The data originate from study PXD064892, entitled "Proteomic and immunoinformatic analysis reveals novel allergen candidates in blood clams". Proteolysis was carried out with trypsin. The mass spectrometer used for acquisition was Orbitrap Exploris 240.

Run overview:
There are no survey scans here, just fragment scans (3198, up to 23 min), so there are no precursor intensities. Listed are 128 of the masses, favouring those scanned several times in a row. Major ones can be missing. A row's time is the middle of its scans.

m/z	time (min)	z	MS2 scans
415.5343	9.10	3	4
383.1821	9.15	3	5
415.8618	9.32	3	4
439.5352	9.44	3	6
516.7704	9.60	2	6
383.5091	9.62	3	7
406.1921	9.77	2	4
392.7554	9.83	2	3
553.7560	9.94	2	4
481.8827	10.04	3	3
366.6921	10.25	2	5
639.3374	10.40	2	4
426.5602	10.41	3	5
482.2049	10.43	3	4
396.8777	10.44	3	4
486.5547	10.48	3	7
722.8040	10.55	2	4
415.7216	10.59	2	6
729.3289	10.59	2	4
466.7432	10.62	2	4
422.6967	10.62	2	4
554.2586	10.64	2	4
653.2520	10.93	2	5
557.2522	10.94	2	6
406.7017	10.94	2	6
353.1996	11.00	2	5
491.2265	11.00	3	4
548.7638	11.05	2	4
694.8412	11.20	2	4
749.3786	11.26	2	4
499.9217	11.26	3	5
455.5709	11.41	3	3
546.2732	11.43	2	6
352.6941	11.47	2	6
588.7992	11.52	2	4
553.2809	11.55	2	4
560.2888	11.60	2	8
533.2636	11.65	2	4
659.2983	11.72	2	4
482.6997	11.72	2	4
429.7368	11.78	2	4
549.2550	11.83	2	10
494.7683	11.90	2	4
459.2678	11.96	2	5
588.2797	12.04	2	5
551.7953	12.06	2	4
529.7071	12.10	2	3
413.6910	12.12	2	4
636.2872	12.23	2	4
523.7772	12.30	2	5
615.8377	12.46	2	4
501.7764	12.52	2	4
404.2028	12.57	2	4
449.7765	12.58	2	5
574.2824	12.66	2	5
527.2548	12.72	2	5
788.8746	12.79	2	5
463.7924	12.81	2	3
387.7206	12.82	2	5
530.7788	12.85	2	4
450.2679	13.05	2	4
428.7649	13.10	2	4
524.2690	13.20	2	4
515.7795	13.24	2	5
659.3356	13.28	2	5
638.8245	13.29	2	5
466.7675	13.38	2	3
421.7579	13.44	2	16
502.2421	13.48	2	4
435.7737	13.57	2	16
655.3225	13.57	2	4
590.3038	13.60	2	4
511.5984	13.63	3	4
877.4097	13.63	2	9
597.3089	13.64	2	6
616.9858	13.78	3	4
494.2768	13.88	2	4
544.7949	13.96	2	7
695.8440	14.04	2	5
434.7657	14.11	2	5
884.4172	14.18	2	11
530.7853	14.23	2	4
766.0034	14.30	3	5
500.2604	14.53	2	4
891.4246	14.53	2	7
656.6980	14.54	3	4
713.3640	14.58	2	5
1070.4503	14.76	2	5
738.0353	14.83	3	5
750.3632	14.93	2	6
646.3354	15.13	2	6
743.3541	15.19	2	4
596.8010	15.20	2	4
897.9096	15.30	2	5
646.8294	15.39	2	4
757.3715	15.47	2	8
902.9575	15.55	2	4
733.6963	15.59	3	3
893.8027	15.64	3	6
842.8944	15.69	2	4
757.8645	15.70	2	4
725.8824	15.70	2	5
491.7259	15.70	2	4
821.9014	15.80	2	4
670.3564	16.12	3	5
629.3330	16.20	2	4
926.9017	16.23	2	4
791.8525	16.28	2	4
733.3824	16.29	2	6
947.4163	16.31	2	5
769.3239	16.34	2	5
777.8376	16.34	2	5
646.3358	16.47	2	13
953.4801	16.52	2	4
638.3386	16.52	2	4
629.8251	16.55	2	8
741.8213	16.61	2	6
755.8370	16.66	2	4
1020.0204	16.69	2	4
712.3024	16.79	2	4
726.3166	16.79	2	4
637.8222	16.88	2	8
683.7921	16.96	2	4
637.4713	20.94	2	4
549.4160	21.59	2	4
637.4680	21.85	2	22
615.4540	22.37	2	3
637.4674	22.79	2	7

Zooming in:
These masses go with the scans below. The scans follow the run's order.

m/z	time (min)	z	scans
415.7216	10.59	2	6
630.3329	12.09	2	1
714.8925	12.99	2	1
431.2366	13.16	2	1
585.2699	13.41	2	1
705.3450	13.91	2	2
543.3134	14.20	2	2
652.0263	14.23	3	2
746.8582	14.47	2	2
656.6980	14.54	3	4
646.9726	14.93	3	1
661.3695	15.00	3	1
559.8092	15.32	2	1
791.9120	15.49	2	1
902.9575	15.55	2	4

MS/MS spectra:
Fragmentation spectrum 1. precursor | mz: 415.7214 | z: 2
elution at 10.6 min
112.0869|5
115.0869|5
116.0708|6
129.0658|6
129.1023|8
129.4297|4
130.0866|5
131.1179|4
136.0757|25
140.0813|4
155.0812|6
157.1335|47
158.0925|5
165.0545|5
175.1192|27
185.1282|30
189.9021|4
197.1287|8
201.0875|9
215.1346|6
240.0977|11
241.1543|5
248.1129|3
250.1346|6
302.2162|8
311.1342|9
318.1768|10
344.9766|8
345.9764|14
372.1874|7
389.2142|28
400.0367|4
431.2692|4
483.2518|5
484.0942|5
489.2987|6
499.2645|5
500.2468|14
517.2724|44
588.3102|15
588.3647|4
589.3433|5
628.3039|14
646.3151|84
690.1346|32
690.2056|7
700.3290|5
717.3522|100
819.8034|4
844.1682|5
Top hit: LAEQAE(me)R (0.45) or IAEQAE(me)R (0.45)
I/L variants: identical fragment masses.
Fragment assignments (first sequence): 112.0869 = imm R-NH3 | 157.1335 = a2 | 158.0925 = y1-NH3 | 175.1192 = y1 | 185.1282 = b2 | 201.0875 = int AE | 250.1346 = y4-H2O++ | 318.1768 = y2 | 372.1874 = y3-NH3 | 389.2142 = y3 | 499.2645 = y4-H2O | 500.2468 = y4-NH3 | 517.2724 = y4 | 628.3039 = y5-H2O | 646.3151 = y5 | 700.3290 = y6-NH3 | 717.3522 = y6

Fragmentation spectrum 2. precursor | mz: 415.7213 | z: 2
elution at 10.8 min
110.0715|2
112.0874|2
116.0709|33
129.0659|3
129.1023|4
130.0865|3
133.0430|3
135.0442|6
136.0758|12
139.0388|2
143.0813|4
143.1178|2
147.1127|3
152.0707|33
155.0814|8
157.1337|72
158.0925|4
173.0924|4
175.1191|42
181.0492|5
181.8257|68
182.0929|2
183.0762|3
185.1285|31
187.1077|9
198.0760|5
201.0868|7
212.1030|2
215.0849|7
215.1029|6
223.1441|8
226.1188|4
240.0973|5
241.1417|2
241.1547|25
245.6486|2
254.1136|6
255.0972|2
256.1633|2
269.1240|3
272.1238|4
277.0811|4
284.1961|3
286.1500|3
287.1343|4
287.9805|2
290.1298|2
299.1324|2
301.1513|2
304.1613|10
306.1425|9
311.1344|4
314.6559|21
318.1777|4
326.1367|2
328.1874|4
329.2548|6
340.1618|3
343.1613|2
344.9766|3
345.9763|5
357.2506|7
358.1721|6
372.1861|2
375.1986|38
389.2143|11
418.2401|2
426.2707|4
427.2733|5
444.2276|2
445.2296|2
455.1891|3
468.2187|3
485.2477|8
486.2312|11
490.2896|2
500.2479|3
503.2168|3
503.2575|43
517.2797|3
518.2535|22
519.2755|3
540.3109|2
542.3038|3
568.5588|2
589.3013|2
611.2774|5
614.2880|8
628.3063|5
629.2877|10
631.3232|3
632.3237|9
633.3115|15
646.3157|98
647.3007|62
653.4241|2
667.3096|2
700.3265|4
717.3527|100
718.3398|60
Top hit: LAE(me)QAER (0.45) or IAE(me)QAER (0.45)
I/L variants: identical fragment masses.
Fragment assignments (first sequence): 112.0874 = imm R-NH3 | 157.1337 = a2 | 158.0925 = y1-NH3 | 173.0924 = int AE-CO | 175.1191 = y1 | 183.0762 = int AE-H2O | 185.1285 = b2 | 187.1077 = int AE(me)-CO | 201.0868 = int AE | 215.1029 = int AE(me) | 254.1136 = int E(me)Q-H2O | 272.1238 = int E(me)Q | 286.1500 = y2-H2O | 287.1343 = y2-NH3 | 304.1613 = y2 | 314.6559 = y5-H2O++ | 328.1874 = b3 | 343.1613 = int AE(me)Q | 358.1721 = y3-NH3 | 375.1986 = y3 | 485.2477 = y4-H2O | 486.2312 = y4-NH3 | 503.2575 = y4 | 628.3063 = y5-H2O | 629.2877 = y5-NH3 | 646.3157 = y5 | 700.3265 = y6-NH3 | 717.3527 = y6

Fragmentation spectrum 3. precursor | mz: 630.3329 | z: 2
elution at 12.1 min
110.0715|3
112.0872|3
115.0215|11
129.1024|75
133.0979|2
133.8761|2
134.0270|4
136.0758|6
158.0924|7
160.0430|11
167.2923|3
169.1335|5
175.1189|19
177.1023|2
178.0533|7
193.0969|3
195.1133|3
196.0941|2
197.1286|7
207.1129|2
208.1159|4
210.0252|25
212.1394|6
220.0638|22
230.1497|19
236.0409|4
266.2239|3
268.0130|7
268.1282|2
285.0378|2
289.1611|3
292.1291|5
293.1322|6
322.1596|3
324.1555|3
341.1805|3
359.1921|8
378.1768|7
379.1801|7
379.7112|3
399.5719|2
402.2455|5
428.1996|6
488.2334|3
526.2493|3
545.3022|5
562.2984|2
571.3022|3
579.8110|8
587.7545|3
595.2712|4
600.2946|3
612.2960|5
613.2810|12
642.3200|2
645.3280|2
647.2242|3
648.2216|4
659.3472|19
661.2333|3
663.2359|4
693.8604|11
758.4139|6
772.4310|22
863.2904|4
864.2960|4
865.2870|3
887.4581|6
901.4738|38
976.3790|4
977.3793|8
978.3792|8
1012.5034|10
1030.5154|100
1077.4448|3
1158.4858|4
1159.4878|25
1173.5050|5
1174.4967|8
Top hit: TKEEINE(me)LNR (0.90)
Fragment assignments: 112.0872 = imm R-NH3 | 158.0924 = y1-NH3 | 175.1189 = y1 | 212.1394 = b2-H2O | 230.1497 = b2 | 289.1611 = y2 | 341.1805 = b3-H2O | 359.1921 = b3 | 402.2455 = y3 | 488.2334 = b4 | 545.3022 = y4 | 579.8110 = y9++ | 642.3200 = y5-NH3 | 659.3472 = y5 | 772.4310 = y6 | 901.4738 = y7 | 1012.5034 = y8-H2O | 1030.5154 = y8

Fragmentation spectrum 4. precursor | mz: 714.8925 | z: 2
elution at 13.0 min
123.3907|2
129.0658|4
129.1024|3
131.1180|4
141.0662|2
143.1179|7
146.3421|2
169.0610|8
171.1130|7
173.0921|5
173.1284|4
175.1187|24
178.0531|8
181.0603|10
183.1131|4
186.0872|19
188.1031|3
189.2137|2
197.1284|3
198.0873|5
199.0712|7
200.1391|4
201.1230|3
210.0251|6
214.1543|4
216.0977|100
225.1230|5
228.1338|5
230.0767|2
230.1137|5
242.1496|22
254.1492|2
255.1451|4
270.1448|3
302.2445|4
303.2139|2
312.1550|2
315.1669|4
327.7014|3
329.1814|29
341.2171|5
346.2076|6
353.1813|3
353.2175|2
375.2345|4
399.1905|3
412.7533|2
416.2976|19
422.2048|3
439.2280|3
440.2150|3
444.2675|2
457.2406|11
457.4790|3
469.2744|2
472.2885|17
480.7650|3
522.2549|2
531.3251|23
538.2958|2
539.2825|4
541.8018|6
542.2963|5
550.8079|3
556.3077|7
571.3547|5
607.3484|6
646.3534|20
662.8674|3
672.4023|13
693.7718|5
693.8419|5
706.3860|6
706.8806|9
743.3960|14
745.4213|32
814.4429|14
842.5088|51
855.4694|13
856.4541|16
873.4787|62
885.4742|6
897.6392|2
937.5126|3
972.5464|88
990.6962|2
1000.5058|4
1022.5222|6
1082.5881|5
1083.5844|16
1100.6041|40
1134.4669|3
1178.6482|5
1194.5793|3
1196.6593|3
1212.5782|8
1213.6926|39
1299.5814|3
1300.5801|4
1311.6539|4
Top hit: SQLQVQVDDLKR (0.99)
Fragment assignments: 175.1187 = y1 | 188.1031 = a2 | 198.0873 = b2-H2O | 199.0712 = b2-NH3 | 200.1391 = int QV-CO | 214.1543 = int QL-CO | 216.0977 = b2 | 228.1338 = int QV | 242.1496 = int QL | 303.2139 = y2 | 312.1550 = b3-NH3 | 329.1814 = b3 | 341.2171 = int LQV | 416.2976 = y3 | 439.2280 = b4-H2O | 440.2150 = b4-NH3 | 457.2406 = b4 | 469.2744 = int QLQV | 531.3251 = y4 | 538.2958 = b5-H2O | 539.2825 = b5-NH3 | 541.8018 = y9-H2O++ | 542.2963 = y9-NH3++ | 550.8079 = y9++ | 556.3077 = b5 | 607.3484 = y10++ | 646.3534 = y5 | 662.8674 = y11-NH3++ | 706.3860 = precursor-NH3++ | 745.4213 = y6 | 855.4694 = y7-H2O | 856.4541 = y7-NH3 | 873.4787 = y7 | 972.5464 = y8 | 1082.5881 = y9-H2O | 1083.5844 = y9-NH3 | 1100.6041 = y9 | 1196.6593 = y10-NH3 | 1213.6926 = y10

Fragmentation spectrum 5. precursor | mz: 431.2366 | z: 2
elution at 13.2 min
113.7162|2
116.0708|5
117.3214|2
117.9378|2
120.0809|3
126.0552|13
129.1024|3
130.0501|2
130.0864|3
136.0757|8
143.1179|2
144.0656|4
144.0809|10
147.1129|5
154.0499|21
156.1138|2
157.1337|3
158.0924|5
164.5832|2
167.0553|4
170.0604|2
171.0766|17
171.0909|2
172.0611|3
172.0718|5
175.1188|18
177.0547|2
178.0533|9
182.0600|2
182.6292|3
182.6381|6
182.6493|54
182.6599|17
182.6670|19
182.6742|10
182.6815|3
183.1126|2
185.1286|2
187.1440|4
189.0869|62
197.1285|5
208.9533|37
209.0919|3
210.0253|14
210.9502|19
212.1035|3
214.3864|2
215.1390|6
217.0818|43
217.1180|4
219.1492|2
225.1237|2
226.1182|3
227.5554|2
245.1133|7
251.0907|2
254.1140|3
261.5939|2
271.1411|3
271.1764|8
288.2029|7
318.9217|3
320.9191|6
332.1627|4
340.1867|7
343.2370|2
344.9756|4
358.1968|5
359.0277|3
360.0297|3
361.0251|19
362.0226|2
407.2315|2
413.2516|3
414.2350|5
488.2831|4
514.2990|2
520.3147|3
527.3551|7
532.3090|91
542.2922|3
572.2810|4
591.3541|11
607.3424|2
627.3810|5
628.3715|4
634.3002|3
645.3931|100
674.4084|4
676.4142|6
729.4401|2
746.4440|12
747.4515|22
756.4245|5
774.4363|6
Top hit: SEITE(me)LR (0.90)
Fragment assignments: 158.0924 = y1-NH3 | 175.1188 = y1 | 187.1440 = int IT-CO | 189.0869 = a2 | 197.1285 = int IT-H2O | 215.1390 = int IT | 217.0818 = b2 | 217.1180 = int TE(me)-CO | 245.1133 = int TE(me) | 271.1764 = y2-NH3 | 288.2029 = y2 | 340.1867 = int ITE(me)-H2O | 358.1968 = int ITE(me) | 413.2516 = y3-H2O | 414.2350 = y3-NH3 | 514.2990 = y4-H2O | 532.3090 = y4 | 627.3810 = y5-H2O | 628.3715 = y5-NH3 | 645.3931 = y5 | 756.4245 = y6-H2O | 774.4363 = y6

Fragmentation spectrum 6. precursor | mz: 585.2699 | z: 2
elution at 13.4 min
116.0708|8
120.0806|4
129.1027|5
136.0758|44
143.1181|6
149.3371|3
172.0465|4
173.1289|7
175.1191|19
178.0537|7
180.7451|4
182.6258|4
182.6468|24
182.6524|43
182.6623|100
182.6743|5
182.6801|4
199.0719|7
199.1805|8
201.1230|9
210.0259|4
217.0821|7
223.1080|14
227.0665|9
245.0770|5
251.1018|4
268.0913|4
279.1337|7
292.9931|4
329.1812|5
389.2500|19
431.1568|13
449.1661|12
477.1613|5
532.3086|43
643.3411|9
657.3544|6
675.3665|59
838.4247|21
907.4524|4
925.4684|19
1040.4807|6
Top hit: EDSYE(me)E(me)TIR (0.90)
Fragment assignments: 136.0758 = imm Y | 175.1191 = y1 | 217.0821 = a2 | 223.1080 = int SY-CO | 227.0665 = b2-H2O | 245.0770 = b2 | 251.1018 = int SY | 329.1812 = y5-H2O++ | 389.2500 = y3 | 477.1613 = b4-H2O | 532.3086 = y4 | 657.3544 = y5-H2O | 675.3665 = y5 | 838.4247 = y6 | 907.4524 = y7-H2O | 925.4684 = y7 | 1040.4807 = y8

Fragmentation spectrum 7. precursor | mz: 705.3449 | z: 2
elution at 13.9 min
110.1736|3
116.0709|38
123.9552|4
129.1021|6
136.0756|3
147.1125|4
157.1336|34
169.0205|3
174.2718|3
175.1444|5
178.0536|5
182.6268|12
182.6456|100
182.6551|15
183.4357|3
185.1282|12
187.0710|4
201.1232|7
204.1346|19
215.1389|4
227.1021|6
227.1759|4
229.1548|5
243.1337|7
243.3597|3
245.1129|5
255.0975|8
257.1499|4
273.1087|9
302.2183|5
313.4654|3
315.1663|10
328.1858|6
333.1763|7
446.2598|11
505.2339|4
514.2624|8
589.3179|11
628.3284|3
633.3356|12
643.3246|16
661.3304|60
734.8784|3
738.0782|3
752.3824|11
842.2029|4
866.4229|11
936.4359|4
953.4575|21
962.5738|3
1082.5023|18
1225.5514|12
Top hit: ALE(me)ESNYE(me)LEGK (0.90)
Fragment assignments: 129.1021 = y1-H2O | 136.0756 = imm Y | 147.1125 = y1 | 157.1336 = a2 | 185.1282 = b2 | 204.1346 = y2 | 315.1663 = y3-H2O | 328.1858 = b3 | 333.1763 = y3 | 446.2598 = y4 | 589.3179 = y5 | 752.3824 = y6 | 866.4229 = y7 | 936.4359 = y8-NH3 | 953.4575 = y8 | 1082.5023 = y9 | 1225.5514 = y10

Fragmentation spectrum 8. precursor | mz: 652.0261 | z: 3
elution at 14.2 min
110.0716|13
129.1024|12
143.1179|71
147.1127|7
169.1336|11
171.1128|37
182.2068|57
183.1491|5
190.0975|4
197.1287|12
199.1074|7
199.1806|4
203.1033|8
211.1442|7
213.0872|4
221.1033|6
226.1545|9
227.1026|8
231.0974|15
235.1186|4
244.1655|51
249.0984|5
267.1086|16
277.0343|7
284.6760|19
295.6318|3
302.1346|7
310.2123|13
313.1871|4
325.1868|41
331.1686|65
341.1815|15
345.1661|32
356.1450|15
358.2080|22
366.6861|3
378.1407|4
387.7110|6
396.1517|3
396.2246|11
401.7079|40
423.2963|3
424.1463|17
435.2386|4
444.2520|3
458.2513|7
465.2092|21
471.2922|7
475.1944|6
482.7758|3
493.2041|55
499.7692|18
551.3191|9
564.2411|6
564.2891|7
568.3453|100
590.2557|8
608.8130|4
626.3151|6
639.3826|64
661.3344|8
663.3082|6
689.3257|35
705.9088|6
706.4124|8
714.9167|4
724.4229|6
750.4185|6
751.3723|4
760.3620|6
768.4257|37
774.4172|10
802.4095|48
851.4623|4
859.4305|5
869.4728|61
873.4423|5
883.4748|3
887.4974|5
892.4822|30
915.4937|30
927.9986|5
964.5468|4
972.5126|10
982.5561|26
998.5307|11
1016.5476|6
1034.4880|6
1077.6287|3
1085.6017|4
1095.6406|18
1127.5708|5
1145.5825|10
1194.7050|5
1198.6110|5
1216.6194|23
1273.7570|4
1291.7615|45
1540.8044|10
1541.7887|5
Top hit: VAPEEHPVLLTEAPLNPK (0.99)
Fragment assignments: 110.0716 = imm H | 129.1024 = y1-H2O | 143.1179 = a2 | 147.1127 = y1 | 169.1336 = int PV-CO | 171.1128 = b2 | 183.1491 = int PL-CO | 197.1287 = int PV | 199.1074 = int PE-CO | 203.1033 = int TE-CO | 211.1442 = int PL | 213.0872 = int TE-H2O | 226.1545 = y2-H2O | 227.1026 = int PE | 231.0974 = int TE | 235.1186 = int HP | 244.1655 = y2 | 249.0984 = int EH-H2O | 267.1086 = int EH | 284.6760 = y5++ | 302.1346 = int TEA | 310.2123 = int PVL | 325.1868 = int PLN | 341.1815 = y3-NH3 | 356.1450 = int PEE | 358.2080 = y3 | 378.1407 = int EEH-H2O | 396.1517 = int EEH | 396.2246 = int APLN | 423.2963 = int PVLL | 435.2386 = y8++ | 471.2922 = y4 | 482.7758 = y9-H2O++ | 493.2041 = int PEEH | 551.3191 = y5-NH3 | 568.3453 = y5 | 590.2557 = int PEEHP | 639.3826 = y6 | 663.3082 = b6 | 689.3257 = int PEEHPV | 705.9088 = y13-H2O++ | 706.4124 = y13-H2O++ isotope | 714.9167 = y13++ | 750.4185 = y7-H2O | 760.3620 = b7 | 768.4257 = y7 | 851.4623 = y8-H2O | 859.4305 = b8 | 869.4728 = y8 | 883.4748 = y16-H2O++ | 892.4822 = y16++ | 927.9986 = y17++ | 964.5468 = y9-H2O | 972.5126 = b9 | 982.5561 = y9 | 1077.6287 = y10-H2O | 1085.6017 = b10 | 1095.6406 = y10 | 1194.7050 = y11 | 1273.7570 = y12-H2O | 1291.7615 = y12

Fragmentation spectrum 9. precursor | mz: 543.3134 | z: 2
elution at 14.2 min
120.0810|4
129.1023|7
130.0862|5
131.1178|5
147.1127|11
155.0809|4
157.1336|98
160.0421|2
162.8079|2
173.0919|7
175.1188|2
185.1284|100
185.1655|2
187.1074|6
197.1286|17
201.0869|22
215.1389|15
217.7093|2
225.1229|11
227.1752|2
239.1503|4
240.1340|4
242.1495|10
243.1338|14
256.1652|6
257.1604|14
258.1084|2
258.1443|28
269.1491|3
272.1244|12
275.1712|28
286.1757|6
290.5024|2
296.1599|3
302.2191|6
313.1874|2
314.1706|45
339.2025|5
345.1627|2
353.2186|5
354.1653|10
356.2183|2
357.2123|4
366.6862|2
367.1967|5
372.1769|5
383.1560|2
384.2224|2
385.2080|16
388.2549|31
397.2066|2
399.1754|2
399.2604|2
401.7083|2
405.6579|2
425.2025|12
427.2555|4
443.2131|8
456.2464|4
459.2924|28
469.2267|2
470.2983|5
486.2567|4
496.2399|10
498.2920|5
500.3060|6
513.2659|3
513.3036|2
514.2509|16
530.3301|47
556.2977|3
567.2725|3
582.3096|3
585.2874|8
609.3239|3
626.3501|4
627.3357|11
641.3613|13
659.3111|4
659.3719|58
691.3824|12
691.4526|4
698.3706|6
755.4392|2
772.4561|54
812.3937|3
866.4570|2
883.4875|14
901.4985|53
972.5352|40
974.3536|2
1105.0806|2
Top hit: unassigned

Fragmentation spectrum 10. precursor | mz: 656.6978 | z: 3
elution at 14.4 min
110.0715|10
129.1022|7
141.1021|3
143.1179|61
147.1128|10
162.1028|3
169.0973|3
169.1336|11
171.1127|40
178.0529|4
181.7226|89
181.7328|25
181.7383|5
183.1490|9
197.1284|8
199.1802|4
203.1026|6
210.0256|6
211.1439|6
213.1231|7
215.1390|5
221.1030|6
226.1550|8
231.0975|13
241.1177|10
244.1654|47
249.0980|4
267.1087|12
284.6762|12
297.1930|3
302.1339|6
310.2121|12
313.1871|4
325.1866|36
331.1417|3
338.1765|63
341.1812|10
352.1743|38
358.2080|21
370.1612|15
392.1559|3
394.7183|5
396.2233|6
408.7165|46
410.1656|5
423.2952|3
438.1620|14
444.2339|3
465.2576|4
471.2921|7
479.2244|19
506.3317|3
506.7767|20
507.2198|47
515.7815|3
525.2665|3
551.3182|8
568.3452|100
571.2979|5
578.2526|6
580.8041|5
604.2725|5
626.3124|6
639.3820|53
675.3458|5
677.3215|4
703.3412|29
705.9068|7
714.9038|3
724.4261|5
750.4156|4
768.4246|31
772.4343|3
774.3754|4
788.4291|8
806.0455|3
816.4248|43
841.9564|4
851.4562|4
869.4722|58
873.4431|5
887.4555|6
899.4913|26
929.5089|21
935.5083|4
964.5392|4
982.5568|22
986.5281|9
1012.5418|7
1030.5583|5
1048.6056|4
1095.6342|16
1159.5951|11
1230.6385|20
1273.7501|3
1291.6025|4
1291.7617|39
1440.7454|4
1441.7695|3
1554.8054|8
Top hit: VAPE(me)EHPVLLTEAPLNPK (0.45) or VAPEE(me)HPVLLTEAPLNPK (0.45)
Localization is not certain.
Fragment assignments (first sequence): 110.0715 = imm H | 129.1022 = y1-H2O | 141.1021 = int AP-CO | 143.1179 = a2 | 147.1128 = y1 | 169.0973 = int AP | 169.1336 = int PV-CO | 171.1127 = b2 | 183.1490 = int PL-CO | 197.1284 = int PV | 203.1026 = int TE-CO | 211.1439 = int PL | 213.1231 = int PE(me)-CO | 215.1390 = int LT | 226.1550 = y2-H2O | 231.0975 = int TE | 241.1177 = int PE(me) | 244.1654 = y2 | 249.0980 = int EH-H2O | 267.1087 = int EH | 284.6762 = y5++ | 302.1339 = int TEA | 310.2121 = int PVL | 325.1866 = int PLN | 341.1812 = y3-NH3 | 358.2080 = y3 | 370.1612 = int PE(me)E | 392.1559 = int E(me)EH-H2O | 396.2233 = int APLN | 410.1656 = int E(me)EH | 423.2952 = int PVLL | 471.2921 = y4 | 507.2198 = int PE(me)EH | 551.3182 = y5-NH3 | 568.3452 = y5 | 604.2725 = int PE(me)EHP | 639.3820 = y6 | 677.3215 = b6 | 703.3412 = int PE(me)EHPV | 705.9068 = y13-H2O++ | 750.4156 = y7-H2O | 768.4246 = y7 | 774.3754 = b7 | 841.9564 = y15-H2O++ | 851.4562 = y8-H2O | 869.4722 = y8 | 873.4431 = b8 | 899.4913 = y16++ | 964.5392 = y9-H2O | 982.5568 = y9 | 986.5281 = b9 | 1095.6342 = y10 | 1273.7501 = y12-H2O | 1291.7617 = y12

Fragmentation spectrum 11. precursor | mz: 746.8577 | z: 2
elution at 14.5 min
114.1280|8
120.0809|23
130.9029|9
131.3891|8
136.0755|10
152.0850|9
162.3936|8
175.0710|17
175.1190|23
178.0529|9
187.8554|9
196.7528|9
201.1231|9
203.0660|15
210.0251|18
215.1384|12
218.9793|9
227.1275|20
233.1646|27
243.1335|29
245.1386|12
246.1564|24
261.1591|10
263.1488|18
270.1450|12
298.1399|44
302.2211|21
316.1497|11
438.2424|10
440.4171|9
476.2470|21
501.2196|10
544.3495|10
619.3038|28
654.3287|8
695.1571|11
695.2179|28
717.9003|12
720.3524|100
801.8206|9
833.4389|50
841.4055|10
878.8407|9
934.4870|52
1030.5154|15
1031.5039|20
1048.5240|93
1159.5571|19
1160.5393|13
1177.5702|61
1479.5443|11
Top hit: DSLENTLTE(me)SE(me)AR (0.90)
Fragment assignments: 175.0710 = a2 | 175.1190 = y1 | 201.1231 = int SL | 203.0660 = b2 | 215.1384 = int TL | 243.1335 = int LE | 246.1564 = y2 | 298.1399 = b3-H2O | 316.1497 = b3 | 476.2470 = y4 | 619.3038 = y5 | 720.3524 = y6 | 833.4389 = y7 | 934.4870 = y8 | 1030.5154 = y9-H2O | 1031.5039 = y9-NH3 | 1048.5240 = y9 | 1159.5571 = y10-H2O | 1160.5393 = y10-NH3 | 1177.5702 = y10

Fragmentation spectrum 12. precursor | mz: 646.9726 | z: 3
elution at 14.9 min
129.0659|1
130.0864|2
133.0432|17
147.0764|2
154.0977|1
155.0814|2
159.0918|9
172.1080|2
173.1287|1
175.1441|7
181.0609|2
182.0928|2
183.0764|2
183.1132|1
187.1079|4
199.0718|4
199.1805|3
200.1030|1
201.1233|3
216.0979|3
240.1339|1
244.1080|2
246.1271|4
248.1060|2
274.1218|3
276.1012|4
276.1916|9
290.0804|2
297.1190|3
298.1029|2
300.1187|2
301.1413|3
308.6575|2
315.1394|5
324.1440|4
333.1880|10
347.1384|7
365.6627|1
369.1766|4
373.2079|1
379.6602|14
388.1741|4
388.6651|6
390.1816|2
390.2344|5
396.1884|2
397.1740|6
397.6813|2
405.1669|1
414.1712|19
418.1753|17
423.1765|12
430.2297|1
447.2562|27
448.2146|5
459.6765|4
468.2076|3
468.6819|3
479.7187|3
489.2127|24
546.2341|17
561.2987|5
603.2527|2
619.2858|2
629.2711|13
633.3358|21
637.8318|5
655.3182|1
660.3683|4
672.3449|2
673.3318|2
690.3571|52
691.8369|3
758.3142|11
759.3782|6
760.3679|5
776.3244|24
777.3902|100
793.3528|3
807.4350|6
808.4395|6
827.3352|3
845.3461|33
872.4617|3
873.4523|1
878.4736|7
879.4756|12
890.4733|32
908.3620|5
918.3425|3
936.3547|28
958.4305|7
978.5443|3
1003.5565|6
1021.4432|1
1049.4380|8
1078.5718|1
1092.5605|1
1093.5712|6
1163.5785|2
Top hit: (me2)-SC(cam)AAAGTEC(cam)LISGWGNTK(me2) (0.90)
Fragment assignments: 129.0659 = int AG | 130.0864 = y2-NH3++ | 133.0432 = imm C(cam) | 159.0918 = imm W | 173.1287 = int IS-CO | 175.1441 = y1 | 183.1132 = int IS-H2O | 187.1079 = y3-NH3++ | 200.1030 = int AAG | 201.1233 = int IS | 216.0979 = int NT | 244.1080 = int GW | 246.1271 = int C(cam)L-CO | 248.1060 = a2 | 274.1218 = int C(cam)L | 276.1012 = b2 | 276.1916 = y2 | 290.0804 = int EC(cam) | 308.6575 = y5-NH3++ | 347.1384 = b3 | 373.2079 = y3-NH3 | 390.1816 = a4 | 390.2344 = y3 | 418.1753 = b4 | 430.2297 = y4-NH3 | 447.2562 = y4 | 489.2127 = b5 | 546.2341 = b6 | 629.2711 = b7-H2O | 633.3358 = y5 | 672.3449 = y6-H2O | 673.3318 = y6-NH3 | 690.3571 = y6 | 758.3142 = b8-H2O | 759.3782 = y7-H2O | 760.3679 = y7-NH3 | 776.3244 = b8 | 777.3902 = y7 | 872.4617 = y8-H2O | 873.4523 = y8-NH3 | 890.4733 = y8 | 908.3620 = a9 | 918.3425 = b9-H2O | 936.3547 = b9 | 1003.5565 = y9 | 1021.4432 = a10 | 1049.4380 = b10 | 1163.5785 = y10

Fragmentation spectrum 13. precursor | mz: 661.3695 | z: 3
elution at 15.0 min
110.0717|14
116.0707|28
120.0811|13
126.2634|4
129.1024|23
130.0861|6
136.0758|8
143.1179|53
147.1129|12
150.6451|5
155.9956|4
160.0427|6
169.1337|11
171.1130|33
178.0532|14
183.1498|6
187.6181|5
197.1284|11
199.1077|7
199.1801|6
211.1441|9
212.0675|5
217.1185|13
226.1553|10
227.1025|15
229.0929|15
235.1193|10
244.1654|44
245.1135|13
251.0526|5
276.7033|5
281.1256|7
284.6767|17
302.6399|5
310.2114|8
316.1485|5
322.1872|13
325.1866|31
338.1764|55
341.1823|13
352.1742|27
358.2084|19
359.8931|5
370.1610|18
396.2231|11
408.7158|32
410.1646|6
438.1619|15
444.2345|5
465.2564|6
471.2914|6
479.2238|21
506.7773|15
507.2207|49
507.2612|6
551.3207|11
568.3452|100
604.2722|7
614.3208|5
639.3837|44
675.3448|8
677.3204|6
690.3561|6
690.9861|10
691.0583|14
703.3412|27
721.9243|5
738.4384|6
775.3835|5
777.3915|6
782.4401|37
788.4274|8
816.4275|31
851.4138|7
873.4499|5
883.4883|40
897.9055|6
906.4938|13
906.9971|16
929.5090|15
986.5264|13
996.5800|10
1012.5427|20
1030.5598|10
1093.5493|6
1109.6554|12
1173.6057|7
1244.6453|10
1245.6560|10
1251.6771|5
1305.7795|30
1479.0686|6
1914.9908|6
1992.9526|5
Top hit: VAPEE(me)HPVLLTE(me)APLNPK (0.45) or VAPE(me)EHPVLLTE(me)APLNPK (0.45)
Localization is not certain.
Fragment assignments (first sequence): 110.0717 = imm H | 129.1024 = y1-H2O | 130.0861 = y1-NH3 | 143.1179 = a2 | 147.1129 = y1 | 171.1130 = b2 | 226.1553 = y2-H2O | 244.1654 = y2 | 284.6767 = y5++ | 310.2114 = int PVL | 316.1485 = int TE(me)A | 325.1866 = int PLN | 341.1823 = y3-NH3 | 358.2084 = y3 | 370.1610 = int PEE(me) | 396.2231 = int APLN | 410.1646 = int EE(me)H | 471.2914 = y4 | 507.2207 = int PEE(me)H | 551.3207 = y5-NH3 | 568.3452 = y5 | 604.2722 = int PEE(me)HP | 639.3837 = y6 | 677.3204 = b6 | 703.3412 = int PEE(me)HPV | 721.9243 = y13++ | 782.4401 = y7 | 873.4499 = b8 | 883.4883 = y8 | 906.4938 = y16++ | 906.9971 = y16++ isotope | 986.5264 = b9 | 996.5800 = y9 | 1109.6554 = y10 | 1305.7795 = y12

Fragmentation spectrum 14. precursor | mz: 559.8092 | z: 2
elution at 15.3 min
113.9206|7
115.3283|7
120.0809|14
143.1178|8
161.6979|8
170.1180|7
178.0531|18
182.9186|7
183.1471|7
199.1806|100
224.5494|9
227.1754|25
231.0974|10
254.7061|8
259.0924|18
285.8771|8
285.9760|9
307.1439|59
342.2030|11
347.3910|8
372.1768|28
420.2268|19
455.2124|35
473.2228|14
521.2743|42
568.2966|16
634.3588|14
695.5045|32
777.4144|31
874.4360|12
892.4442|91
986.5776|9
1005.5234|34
Top hit: ILDE(me)LTLC(cam)K (0.90)
Fragment assignments: 199.1806 = a2 | 227.1754 = b2 | 231.0974 = int DE(me)-CO | 259.0924 = int DE(me) | 307.1439 = y2 | 342.2030 = b3 | 372.1768 = int LDE(me) | 420.2268 = y3 | 473.2228 = int DE(me)LT | 521.2743 = y4 | 634.3588 = y5 | 777.4144 = y6 | 874.4360 = y7-H2O | 892.4442 = y7 | 1005.5234 = y8

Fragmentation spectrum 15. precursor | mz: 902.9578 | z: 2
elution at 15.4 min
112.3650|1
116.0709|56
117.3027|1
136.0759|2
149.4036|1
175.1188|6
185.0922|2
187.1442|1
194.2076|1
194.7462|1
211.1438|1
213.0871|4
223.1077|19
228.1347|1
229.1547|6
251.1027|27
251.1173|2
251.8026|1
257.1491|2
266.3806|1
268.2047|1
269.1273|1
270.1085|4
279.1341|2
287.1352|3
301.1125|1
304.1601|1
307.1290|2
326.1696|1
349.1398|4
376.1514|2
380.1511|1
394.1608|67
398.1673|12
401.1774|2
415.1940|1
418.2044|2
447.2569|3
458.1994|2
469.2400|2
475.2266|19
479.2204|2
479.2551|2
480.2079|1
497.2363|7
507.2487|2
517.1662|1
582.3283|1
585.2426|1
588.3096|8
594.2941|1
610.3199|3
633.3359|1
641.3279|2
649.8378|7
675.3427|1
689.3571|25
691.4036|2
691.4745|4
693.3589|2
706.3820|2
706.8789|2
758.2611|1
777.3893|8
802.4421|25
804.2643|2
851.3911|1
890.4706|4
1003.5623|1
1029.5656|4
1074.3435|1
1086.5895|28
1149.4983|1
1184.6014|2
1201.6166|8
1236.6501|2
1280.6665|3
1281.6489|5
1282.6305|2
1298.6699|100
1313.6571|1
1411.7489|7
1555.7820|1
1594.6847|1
Top hit: unidentified

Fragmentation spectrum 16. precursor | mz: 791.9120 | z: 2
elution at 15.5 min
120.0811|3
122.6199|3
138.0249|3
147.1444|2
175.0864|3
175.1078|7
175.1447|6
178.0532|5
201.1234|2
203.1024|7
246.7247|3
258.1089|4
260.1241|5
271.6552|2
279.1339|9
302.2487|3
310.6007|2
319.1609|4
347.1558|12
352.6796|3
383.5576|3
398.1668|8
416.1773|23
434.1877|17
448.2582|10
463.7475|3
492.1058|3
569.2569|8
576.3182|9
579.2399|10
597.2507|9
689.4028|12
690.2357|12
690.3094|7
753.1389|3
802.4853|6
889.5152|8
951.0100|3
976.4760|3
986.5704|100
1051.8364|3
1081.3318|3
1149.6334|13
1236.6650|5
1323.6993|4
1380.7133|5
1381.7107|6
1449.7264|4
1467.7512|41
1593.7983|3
Top hit: (me2)-SSGSSYPSLLQC(cam)LK(me2) (0.90)
Fragment assignments: 175.1078 = a2 | 175.1447 = y1 | 201.1234 = int SL | 203.1024 = b2 | 260.1241 = b3 | 319.1609 = a4 | 347.1558 = b4 | 416.1773 = b5-H2O | 434.1877 = b5 | 448.2582 = y3 | 569.2569 = a6 | 576.3182 = y4 | 579.2399 = b6-H2O | 597.2507 = b6 | 689.4028 = y5 | 802.4853 = y6 | 889.5152 = y7 | 986.5704 = y8 | 1149.6334 = y9 | 1236.6650 = y10 | 1323.6993 = y11 | 1380.7133 = y12 | 1381.7107 = y12 isotope | 1467.7512 = y13

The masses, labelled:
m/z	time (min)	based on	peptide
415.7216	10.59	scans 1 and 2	LAE(me)QAER (I or L uncertain)
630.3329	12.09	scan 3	TKEEINE(me)LNR
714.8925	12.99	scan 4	SQLQVQVDDLKR
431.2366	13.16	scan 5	SEITE(me)LR
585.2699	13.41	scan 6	EDSYE(me)E(me)TIR
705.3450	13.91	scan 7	ALE(me)ESNYE(me)LEGK
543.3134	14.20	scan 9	unlabelled
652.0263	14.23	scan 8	VAPEEHPVLLTEAPLNPK
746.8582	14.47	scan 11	DSLENTLTE(me)SE(me)AR
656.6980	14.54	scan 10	VAPE(me)EHPVLLTEAPLNPK (site uncertain)
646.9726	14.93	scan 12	(me2)-SC(cam)AAAGTEC(cam)LISGWGNTK(me2)
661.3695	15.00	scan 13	VAPEE(me)HPVLLTE(me)APLNPK (site uncertain)
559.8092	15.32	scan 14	ILDE(me)LTLC(cam)K
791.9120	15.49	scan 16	(me2)-SSGSSYPSLLQC(cam)LK(me2)
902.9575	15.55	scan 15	unlabelled